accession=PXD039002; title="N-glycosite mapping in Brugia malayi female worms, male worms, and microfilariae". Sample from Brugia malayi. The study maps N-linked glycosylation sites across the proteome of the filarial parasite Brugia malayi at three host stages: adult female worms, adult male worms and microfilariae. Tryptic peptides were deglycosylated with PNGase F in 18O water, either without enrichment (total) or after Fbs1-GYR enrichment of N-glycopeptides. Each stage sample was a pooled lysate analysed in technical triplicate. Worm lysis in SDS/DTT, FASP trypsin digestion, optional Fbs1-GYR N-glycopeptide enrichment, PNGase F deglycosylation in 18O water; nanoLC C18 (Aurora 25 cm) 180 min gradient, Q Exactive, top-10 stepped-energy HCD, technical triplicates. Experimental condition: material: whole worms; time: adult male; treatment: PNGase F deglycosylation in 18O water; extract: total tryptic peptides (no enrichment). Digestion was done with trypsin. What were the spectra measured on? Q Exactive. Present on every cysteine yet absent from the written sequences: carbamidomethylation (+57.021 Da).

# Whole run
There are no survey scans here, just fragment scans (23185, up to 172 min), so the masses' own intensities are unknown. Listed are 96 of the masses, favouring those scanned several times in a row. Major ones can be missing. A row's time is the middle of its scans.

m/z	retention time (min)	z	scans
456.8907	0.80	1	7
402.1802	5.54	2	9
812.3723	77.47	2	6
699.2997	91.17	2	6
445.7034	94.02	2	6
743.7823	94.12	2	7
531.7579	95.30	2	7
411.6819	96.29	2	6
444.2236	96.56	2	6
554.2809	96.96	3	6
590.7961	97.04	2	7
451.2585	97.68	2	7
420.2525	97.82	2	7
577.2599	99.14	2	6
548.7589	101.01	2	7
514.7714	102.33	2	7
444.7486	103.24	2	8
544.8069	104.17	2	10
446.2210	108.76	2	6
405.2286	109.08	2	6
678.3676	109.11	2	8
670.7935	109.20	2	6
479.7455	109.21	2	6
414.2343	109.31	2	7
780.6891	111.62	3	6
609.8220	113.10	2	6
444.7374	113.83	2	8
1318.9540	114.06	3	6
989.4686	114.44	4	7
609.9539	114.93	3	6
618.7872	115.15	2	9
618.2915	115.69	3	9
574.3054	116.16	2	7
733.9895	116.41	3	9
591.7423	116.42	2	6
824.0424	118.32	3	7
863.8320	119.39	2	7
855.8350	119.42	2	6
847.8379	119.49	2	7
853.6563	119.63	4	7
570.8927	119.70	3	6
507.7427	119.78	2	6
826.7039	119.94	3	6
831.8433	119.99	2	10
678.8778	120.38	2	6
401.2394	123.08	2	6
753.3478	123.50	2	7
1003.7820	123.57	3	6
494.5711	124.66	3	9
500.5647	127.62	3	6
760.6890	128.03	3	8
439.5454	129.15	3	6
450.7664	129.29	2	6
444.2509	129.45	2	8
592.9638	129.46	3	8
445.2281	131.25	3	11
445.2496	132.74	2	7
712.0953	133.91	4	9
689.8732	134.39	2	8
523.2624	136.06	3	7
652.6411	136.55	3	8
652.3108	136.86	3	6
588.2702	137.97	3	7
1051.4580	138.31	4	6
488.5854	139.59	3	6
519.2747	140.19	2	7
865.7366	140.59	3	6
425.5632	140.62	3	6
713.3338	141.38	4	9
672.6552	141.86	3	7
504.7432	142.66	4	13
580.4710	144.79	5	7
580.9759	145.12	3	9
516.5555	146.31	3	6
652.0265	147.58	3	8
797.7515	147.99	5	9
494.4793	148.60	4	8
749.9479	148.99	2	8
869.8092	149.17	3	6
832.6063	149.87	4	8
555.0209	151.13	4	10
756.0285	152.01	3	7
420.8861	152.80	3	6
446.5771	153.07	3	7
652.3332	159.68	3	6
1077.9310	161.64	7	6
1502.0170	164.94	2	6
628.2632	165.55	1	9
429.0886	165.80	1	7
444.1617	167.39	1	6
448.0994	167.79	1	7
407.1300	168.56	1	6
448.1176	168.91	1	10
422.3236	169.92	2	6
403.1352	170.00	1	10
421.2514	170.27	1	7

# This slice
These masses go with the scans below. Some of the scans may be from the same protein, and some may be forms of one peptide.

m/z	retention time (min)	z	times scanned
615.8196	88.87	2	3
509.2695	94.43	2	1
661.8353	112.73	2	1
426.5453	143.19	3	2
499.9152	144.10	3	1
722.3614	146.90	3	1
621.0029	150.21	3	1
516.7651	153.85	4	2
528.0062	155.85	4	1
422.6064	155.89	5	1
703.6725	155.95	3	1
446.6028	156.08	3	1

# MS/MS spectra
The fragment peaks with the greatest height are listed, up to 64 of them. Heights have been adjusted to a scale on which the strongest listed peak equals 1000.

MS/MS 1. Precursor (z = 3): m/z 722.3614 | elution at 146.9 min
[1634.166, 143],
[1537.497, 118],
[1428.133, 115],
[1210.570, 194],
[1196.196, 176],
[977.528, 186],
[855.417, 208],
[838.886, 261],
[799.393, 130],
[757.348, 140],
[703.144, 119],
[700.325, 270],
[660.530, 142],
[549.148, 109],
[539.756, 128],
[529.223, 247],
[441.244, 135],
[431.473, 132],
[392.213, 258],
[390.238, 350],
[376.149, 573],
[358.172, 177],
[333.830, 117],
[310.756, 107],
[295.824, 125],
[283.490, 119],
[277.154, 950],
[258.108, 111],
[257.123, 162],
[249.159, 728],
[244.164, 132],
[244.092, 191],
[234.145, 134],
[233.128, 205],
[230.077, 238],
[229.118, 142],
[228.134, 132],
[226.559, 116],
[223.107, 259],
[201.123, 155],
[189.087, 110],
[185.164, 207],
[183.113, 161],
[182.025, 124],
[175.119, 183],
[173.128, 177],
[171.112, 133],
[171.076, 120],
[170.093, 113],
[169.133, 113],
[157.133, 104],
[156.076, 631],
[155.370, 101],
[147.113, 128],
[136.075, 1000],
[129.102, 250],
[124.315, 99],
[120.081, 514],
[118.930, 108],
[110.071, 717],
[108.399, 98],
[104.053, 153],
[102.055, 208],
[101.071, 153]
Peptide call: YLIVPYDLNSSTVDNLTTH (95%)
Protein: ATPase ASNA1 homolog (Bm1_42140, A8Q3T2)
Explained peaks: Y immonium (136.08), b2 (277.15), a2 (249.16), H immonium (110.07), y1 (156.08), internal-PYD (376.15), b3 (390.24), y6 (700.33), y15++ (838.89), b8 (977.53), y3 (358.17), y2 (257.12), y7 (799.39)

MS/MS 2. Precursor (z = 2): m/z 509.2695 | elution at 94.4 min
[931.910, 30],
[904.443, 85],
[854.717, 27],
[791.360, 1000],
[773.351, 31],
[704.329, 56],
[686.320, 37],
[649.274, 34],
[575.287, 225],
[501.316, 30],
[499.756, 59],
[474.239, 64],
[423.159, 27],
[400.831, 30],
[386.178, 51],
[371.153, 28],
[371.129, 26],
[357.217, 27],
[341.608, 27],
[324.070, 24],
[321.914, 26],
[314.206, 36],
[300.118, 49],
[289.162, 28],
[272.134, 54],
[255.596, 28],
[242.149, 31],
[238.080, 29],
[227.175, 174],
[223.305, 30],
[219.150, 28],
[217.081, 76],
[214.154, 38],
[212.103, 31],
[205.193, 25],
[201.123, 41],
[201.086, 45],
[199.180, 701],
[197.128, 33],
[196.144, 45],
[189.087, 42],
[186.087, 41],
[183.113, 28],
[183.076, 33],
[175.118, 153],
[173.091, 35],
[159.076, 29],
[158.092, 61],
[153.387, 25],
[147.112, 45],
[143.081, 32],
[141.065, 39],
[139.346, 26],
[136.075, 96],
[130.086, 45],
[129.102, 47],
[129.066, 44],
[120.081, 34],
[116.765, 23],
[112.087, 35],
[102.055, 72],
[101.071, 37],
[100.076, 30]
Peptide call: IISETANNR (99%)
Protein: Prohibitin (bma-phb-2, A0A0K0IZY5)
Explained peaks: y7 (791.36), a2 (199.18), y5 (575.29), b2 (227.18), y1 (175.12), y8 (904.44), internal-SE (217.08), E immonium (102.06), y4 (474.24), y1-NH3 (158.09), y6 (704.33), y2-NH3 (272.13), y3-NH3 (386.18), internal-SE-CO (189.09), internal-IS (201.12), internal-AN (186.09), y6-H2O (686.32), b3 (314.21), internal-TA (173.09), R-NH3 immonium (112.09), y7-H2O (773.35), y2 (289.16), internal-IS-H2O (183.11)

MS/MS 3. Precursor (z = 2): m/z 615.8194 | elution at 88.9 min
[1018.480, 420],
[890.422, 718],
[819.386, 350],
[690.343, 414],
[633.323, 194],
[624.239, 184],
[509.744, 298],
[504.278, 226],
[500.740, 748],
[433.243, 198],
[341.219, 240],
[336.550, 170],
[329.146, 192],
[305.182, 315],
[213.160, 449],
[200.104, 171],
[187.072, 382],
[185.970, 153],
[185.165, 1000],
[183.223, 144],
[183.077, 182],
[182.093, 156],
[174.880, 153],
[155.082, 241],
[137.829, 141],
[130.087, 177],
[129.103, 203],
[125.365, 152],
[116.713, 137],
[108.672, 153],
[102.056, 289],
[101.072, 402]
Peptide call: IVQAEGEAQSAK (99%)
Protein: Prohibitin (bma-phb-2, A0A0K0IZY5)
Explained peaks: a2 (185.17), y10-H2O++ (500.74), y9 (890.42), b2 (213.16), y10 (1018.48), y7 (690.34), Q immonium (101.07), internal-EG (187.07), y8 (819.39), y3 (305.18), y10++ (509.74), E immonium (102.06), b3 (341.22), y5 (504.28), y1-H2O (129.10), y4 (433.24), y6 (633.32), internal-QAE (329.15), y1-NH3 (130.09), internal-QA (200.10)

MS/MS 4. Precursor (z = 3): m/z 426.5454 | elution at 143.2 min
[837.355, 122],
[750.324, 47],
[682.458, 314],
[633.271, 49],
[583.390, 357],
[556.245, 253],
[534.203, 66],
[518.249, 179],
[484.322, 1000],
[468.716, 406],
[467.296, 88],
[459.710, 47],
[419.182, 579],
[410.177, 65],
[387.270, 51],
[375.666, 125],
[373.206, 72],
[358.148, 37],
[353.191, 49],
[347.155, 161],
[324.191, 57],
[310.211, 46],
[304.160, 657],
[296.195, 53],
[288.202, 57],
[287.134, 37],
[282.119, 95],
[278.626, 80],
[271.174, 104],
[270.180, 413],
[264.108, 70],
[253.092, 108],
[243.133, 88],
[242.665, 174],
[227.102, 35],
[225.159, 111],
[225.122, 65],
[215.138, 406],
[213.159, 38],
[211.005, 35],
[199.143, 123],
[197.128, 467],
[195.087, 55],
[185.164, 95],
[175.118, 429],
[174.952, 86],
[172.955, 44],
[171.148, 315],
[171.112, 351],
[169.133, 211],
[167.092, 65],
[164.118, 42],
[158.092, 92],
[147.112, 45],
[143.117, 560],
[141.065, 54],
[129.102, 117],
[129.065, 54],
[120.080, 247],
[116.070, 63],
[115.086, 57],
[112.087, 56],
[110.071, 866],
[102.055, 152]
Peptide call: ELVVSGHHDER (99%)
Protein: Bm16888 (Bm16888, A0A0H5SQC3)
Explained peaks: H immonium (110.07), y2 (304.16), y3 (419.18), y1 (175.12), y8++ (468.72), a2 (215.14), internal-VV-CO (171.15), y4 (556.25), y9++ (518.25), y5++ (347.16), a1 (102.06), y6++ (375.67), internal-VV (199.14), y7 (837.36), internal-HD (253.09), internal-LV-CO (185.16), internal-SGH (282.12), y1-NH3 (158.09), b2 (243.13), y4++ (278.63), internal-SGH-H2O (264.11), internal-GH-CO (167.09), b2-H2O (225.12), y7-H2O++ (410.18), b3-H2O (324.19), R-NH3 immonium (112.09), internal-GH (195.09), y8-H2O++ (459.71), y6 (750.32), internal-LV (213.16), y2-NH3 (287.13)

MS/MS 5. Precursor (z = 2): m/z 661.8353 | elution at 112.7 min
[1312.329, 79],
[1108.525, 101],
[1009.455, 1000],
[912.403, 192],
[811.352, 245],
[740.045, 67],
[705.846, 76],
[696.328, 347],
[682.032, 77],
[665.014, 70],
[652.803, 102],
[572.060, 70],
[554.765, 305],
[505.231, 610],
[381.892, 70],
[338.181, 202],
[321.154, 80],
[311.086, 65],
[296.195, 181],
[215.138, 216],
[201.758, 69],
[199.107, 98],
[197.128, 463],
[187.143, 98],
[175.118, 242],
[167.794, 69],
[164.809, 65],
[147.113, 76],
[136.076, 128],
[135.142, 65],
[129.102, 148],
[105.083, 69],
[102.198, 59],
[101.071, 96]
Peptide call: ITVPTN(deam)GATEYR (99%)
Protein: Bm16888 (Bm16888, A0A0H5SQC3)
Explained peaks: y9 (1009.46), y9++ (505.23), b2-H2O (197.13), y6 (696.33), y10++ (554.77), y7 (811.35), y1 (175.12), b2 (215.14), y2 (338.18), y8 (912.40), b3-H2O (296.20), Y immonium (136.08), y10 (1108.53), internal-PT (199.11), a2 (187.14), y2-NH3 (321.15)

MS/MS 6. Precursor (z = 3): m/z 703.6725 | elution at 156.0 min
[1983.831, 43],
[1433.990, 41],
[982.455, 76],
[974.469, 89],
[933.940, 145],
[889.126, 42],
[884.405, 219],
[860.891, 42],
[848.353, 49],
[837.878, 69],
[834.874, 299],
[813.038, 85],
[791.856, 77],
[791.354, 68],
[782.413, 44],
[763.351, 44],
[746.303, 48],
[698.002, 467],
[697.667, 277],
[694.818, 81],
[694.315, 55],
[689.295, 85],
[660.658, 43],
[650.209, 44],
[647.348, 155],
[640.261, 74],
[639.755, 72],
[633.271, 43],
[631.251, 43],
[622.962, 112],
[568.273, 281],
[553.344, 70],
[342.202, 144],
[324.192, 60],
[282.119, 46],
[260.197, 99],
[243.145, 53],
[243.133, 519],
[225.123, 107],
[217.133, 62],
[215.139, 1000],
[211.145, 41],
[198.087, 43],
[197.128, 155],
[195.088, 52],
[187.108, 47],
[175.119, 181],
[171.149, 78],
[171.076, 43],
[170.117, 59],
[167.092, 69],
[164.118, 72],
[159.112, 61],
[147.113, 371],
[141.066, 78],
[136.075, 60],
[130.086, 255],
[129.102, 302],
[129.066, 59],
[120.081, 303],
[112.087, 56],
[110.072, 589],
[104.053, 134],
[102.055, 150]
Against scan 4, the neutral mass is about 831.38 Da heavier. Recurring here: that scan's b2. Shifted by that mass, divided by the ion's charge: scan 4's y4++ to 694.32 (y12++ here), y6++ to 791.35 (y14++ here), y8++ to 884.41 (y16++ here), y9++ to 933.94 (y17++ here).
Peptide call: ELVVSGHHDEREEGGSMIK (99%)
Protein: Bm16888 (Bm16888, A0A0H5SQC3)
Explained peaks: a2 (215.14), H immonium (110.07), b2 (243.13), parent-NH3+++ (698.00), y1 (147.11), y1-H2O (129.10), y15++ (834.87), y10++ (568.27), parent-H2O+++ (697.67), y1-NH3 (130.09), y16++ (884.41), a1 (102.06), y17++ (933.94), b3 (342.20), M immonium (104.05), y17+++ (622.96), b2-H2O (225.12), y2 (260.20), b9 (974.47), y12++ isotope (694.82), y14++ isotope (791.86), internal-GH-CO (167.09), y14++ (791.35), internal-VS-CO (159.11), b3-H2O (324.19), R-NH3 immonium (112.09), y12++ (694.32), internal-GH (195.09), internal-VS (187.11), internal-SGH (282.12), y18+++ (660.66)

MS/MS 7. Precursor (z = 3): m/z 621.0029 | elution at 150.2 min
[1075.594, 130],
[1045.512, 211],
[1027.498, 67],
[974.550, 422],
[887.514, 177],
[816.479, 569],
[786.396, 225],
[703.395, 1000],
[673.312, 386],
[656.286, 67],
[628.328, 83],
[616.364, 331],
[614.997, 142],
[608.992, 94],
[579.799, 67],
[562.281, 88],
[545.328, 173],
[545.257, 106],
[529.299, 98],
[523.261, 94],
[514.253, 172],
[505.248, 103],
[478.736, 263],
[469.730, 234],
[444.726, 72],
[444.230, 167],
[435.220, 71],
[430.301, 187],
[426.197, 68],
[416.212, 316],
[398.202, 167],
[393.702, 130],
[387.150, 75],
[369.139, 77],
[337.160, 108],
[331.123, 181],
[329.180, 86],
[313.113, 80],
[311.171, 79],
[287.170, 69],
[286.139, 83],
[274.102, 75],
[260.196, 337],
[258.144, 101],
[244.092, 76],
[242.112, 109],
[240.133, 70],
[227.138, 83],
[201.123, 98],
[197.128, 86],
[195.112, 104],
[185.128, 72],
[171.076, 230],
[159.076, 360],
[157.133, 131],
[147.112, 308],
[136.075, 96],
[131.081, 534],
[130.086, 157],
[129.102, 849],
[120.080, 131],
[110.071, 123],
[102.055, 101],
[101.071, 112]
Peptide call: SAKEEQLTSALSADGILK (99%)
Protein: Bm16888 (Bm16888, A0A0H5SQC3)
Explained peaks: y7 (703.40), y1-H2O (129.10), y8 (816.48), a2 (131.08), y10 (974.55), b6 (673.31), b2 (159.08), y2 (260.20), y6 (616.36), b4 (416.21), y1 (147.11), b9-H2O++ (478.74), b7 (786.40), b10 (1045.51), y4 (430.30), internal-SADG (331.12), y9 (887.51), y5 (545.33), b10-H2O++ (514.25), b4-H2O (398.20), y1-NH3 (130.09), parent-H2O+++ (615.00), internal-AL-CO (157.13), y11 (1075.59), b7++ (393.70), Q immonium (101.07), b6++ (337.16), b5 (545.26), internal-KE (258.14), E immonium (102.06), internal-LS (201.12), y11-H2O++ (529.30), b10++ (523.26), internal-AKE (329.18), internal-DGI (286.14), internal-AKE-H2O (311.17), internal-EEQ-H2O (369.14), internal-ADG (244.09), internal-EEQ (387.15), internal-SAD (274.10), internal-AL (185.13), b8-H2O++ (435.22), internal-KE-H2O (240.13), b3 (287.17), b11++ (579.80), b10-H2O (1027.50), b6-NH3 (656.29)

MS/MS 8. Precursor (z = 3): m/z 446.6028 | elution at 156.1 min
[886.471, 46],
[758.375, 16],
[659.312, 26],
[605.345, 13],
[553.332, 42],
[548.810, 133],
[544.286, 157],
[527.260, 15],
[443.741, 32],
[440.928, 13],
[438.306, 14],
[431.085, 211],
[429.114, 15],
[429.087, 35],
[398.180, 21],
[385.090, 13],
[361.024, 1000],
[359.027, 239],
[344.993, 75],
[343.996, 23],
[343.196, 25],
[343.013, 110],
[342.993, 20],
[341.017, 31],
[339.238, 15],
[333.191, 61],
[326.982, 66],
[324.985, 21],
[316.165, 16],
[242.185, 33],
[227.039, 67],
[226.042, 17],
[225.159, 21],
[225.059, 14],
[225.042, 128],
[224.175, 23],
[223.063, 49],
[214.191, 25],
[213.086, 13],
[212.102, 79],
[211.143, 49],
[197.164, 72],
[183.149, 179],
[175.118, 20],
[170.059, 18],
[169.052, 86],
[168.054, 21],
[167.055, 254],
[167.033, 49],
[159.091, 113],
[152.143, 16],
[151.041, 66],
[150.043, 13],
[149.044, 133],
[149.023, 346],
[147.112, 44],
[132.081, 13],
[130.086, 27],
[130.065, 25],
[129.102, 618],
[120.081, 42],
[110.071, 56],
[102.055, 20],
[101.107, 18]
Peptide call: KIPIKVDPNWK (99%)
Protein: Bm16888 (Bm16888, A0A0H5SQC3)
Explained peaks: y1-H2O (129.10), y4 (544.29), y9++ (548.81), W immonium (159.09), y2 (333.19), y7 (886.47), y1 (147.11), b2 (242.19), y7++ (443.74), y1-NH3 (130.09), y5 (659.31), a2 (214.19), b2-H2O (224.18), b2-NH3 (225.16), a1 (101.11), y2-NH3 (316.17), y6 (758.38), y4-NH3 (527.26), b3 (339.24), y10++ (605.35), parent-NH3+++ (440.93)

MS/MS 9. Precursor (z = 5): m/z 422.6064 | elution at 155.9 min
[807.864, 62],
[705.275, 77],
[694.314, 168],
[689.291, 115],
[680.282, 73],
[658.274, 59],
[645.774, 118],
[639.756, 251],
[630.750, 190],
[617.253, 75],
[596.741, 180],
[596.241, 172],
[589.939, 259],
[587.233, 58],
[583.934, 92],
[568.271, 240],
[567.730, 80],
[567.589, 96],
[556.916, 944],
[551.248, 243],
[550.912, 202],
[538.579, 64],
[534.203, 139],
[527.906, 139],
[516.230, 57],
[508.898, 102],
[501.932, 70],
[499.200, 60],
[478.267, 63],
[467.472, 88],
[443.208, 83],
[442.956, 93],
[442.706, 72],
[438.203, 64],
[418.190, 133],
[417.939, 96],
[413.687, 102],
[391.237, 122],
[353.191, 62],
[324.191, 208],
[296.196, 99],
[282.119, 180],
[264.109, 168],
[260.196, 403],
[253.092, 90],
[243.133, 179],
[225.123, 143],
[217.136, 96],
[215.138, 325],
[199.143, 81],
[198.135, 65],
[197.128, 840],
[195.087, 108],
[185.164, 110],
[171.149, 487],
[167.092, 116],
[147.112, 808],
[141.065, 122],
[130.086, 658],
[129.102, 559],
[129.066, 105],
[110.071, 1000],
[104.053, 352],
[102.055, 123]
Same neutral mass as scan 6, in a different charge state and at about the same time. Recurring here: that scan's b2, y1, y2, y10++ and y12++.
Peptide call: ELVVSGHHDEREEGGSMIK (99%)
Protein: Bm16888 (Bm16888, A0A0H5SQC3)
Explained peaks: H immonium (110.07), y15+++ (556.92), y1 (147.11), y1-NH3 (130.09), y1-H2O (129.10), internal-VV-CO (171.15), y2 (260.20), M immonium (104.05), a2 (215.14), y16+++ (589.94), y10++ (568.27), b3-H2O (324.19), internal-SGH (282.12), b2 (243.13), internal-SGH-H2O (264.11), y12++ (694.31), b2-H2O (225.12), y14+++ (527.91), a1 (102.06), y3 (391.24), internal-GH-CO (167.09), internal-GH (195.09), y13+++ (508.90), internal-HD (253.09), internal-VV (199.14), y4 (478.27), b15-NH3++ (807.86)

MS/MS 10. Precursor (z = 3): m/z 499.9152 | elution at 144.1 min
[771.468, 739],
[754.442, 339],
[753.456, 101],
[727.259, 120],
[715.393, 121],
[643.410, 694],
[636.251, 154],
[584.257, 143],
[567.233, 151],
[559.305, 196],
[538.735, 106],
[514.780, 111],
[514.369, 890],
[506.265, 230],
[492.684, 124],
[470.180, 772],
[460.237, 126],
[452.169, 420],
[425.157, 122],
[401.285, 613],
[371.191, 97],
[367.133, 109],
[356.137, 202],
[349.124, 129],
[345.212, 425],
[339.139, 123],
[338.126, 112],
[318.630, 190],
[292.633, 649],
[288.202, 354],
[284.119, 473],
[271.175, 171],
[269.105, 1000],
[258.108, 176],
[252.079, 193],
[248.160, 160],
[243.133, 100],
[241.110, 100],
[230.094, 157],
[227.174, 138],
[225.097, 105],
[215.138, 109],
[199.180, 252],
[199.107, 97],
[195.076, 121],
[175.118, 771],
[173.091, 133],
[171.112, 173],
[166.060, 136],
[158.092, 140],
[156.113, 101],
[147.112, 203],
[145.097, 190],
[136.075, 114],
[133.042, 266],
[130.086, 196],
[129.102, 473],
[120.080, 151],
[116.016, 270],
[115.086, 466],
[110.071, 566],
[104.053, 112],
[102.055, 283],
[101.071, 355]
Peptide call: MHSNPCQELILR (99%)
Protein: Bm16888 (Bm16888, A0A0H5SQC3)
Explained peaks: b2 (269.11), y4 (514.37), b4 (470.18), y1 (175.12), y6 (771.47), y5 (643.41), y3 (401.29), H immonium (110.07), b5++ (284.12), b4-H2O (452.17), Q immonium (101.07), y2 (288.20), y6-NH3 (754.44), E immonium (102.06), C(cam) immonium (133.04), internal-LI-CO (199.18), y8-NH3++ (506.27), b3 (356.14), internal-QE (258.11), y2-NH3 (271.18), b5 (567.23), y1-NH3 (158.09), internal-LI (227.17), b8++ (492.68), internal-HSN (339.14), b6 (727.26), b3-H2O (338.13), M immonium (104.05), y8++ (514.78), internal-EL-CO (215.14), internal-HS (225.10), y6-H2O (753.46), a2 (241.11), internal-EL (243.13), internal-QEL (371.19)

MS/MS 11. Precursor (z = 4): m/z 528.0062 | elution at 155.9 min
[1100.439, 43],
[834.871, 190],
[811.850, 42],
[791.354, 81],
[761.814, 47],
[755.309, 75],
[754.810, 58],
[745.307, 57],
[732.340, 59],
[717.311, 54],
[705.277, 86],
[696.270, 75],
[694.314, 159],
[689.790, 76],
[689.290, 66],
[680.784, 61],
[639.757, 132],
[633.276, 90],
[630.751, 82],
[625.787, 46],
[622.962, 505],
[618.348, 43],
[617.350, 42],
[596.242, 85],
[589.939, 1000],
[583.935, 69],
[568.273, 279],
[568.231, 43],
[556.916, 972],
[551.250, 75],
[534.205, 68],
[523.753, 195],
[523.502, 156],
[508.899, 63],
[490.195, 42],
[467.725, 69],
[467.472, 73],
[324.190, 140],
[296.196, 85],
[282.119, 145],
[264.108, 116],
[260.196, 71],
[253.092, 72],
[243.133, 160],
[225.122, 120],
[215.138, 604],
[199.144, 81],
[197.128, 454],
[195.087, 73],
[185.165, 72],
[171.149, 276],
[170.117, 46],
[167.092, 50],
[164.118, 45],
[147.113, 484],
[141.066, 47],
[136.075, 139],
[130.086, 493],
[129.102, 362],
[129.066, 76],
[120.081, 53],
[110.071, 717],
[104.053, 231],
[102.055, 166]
The same neutral mass as scan 6, in a different charge state and at about the same time. The peaks in common include scan 6's b2, y1, y2, y10++, y12++, y14++, y15++ and y17+++.
Peptide call: ELVVSGHHDEREEGGSMIK (99%)
Protein: Bm16888 (Bm16888, A0A0H5SQC3)
Explained peaks: y16+++ (589.94), y15+++ (556.92), H immonium (110.07), a2 (215.14), y17+++ (622.96), y1-NH3 (130.09), y1 (147.11), y1-H2O (129.10), y10++ (568.27), internal-VV-CO (171.15), M immonium (104.05), parent-NH3++++ (523.75), y15++ (834.87), a1 (102.06), b2 (243.13), y12++ (694.31), parent-H2O++++ (523.50), internal-SGH (282.12), b3-H2O (324.19), b2-H2O (225.12), internal-SGH-H2O (264.11), internal-VV (199.14), y14++ (791.35), y17++++ (467.47), internal-GH (195.09), internal-HD (253.09), y2 (260.20), y17++++ isotope (467.73), y13+++ (508.90), internal-GH-CO (167.09), y11++ (625.79)

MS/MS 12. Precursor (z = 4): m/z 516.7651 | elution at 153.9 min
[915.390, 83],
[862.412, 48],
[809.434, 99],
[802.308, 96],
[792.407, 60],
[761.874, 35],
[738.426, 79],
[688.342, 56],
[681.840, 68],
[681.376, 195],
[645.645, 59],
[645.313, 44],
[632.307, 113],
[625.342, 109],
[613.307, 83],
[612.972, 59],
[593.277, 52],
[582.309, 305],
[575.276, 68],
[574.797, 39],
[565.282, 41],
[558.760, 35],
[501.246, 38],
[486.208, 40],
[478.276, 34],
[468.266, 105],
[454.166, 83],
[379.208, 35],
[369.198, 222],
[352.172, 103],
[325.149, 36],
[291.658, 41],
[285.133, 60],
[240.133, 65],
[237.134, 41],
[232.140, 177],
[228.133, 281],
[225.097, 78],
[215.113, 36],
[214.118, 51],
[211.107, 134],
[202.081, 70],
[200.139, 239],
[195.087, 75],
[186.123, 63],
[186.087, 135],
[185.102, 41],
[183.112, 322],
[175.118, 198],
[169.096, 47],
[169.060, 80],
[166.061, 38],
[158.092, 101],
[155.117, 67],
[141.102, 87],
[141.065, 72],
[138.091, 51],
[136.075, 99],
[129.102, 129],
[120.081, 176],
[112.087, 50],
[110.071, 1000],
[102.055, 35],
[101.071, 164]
Peptide call: LNLSNFHSNDLQVNVHGR (99%)
Protein: Bm16888 (Bm16888, A0A0H5SQC3)
Explained peaks: H immonium (110.07), y5 (582.31), b2 (228.13), a2 (200.14), y3 (369.20), y1 (175.12), y6 (681.38), y2 (232.14), F immonium (120.08), Q immonium (101.07), b2-NH3 (211.11), y4 (468.27), y3-NH3 (352.17), y1-NH3 (158.09), y7 (809.43), internal-HSND (454.17), y16+++ isotope (613.31), internal-HS (225.10), internal-HG (195.09), internal-SN (202.08), y15+++ (575.28), internal-VN-CO (186.12), internal-FH (285.13), y7-NH3 (792.41), y16+++ (612.97), y12++ (688.34), internal-VN (214.12), R-NH3 immonium (112.09), y15++ (862.41), y3++ (185.10), y5-NH3 (565.28), internal-VH (237.13), y5++ (291.66), internal-SNFH (486.21), y2-NH3 (215.11), y13++ (761.87)
Likely co-fragmented peptide: ANVDEGSHLFVFGR, charge 3, m/z 516.59; its peaks: b2 (186.09), y3 (379.21), y4 (478.28), y5 (625.34), y6 (738.43)

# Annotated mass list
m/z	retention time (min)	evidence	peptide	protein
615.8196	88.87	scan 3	IVQAEGEAQSAK	bma-phb-2
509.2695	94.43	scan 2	IISETANNR	bma-phb-2
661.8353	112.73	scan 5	ITVPTN(deam)GATEYR	Bm16888 (A0A0H5SQC3)
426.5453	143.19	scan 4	ELVVSGHHDER	Bm16888 (A0A0H5SQC3)
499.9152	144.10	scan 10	MHSNPCQELILR	Bm16888 (A0A0H5SQC3)
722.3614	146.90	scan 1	YLIVPYDLNSSTVDNLTTH	Bm1_42140
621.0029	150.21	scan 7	SAKEEQLTSALSADGILK	Bm16888 (A0A0H5SQC3)
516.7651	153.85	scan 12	LNLSNFHSNDLQVNVHGR	Bm16888 (A0A0H5SQC3)
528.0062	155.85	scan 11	ELVVSGHHDEREEGGSMIK	Bm16888 (A0A0H5SQC3)
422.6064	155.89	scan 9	ELVVSGHHDEREEGGSMIK	Bm16888 (A0A0H5SQC3)
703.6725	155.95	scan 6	ELVVSGHHDEREEGGSMIK	Bm16888 (A0A0H5SQC3)
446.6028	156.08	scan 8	KIPIKVDPNWK	Bm16888 (A0A0H5SQC3)

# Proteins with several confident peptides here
- Scans 2 and 3: 2 peptides of Prohibitin (bma-phb-2, A0A0K0IZY5). These scans cover residues 217-228 and 255-263 of its 291 residues.
- Scans 4, 5, 6, 7, 8, 9, 10, 11 and 12: 7 peptides of Bm16888 (Bm16888, A0A0H5SQC3). These scans cover residues 72-108 and 120-172 of its 180 residues.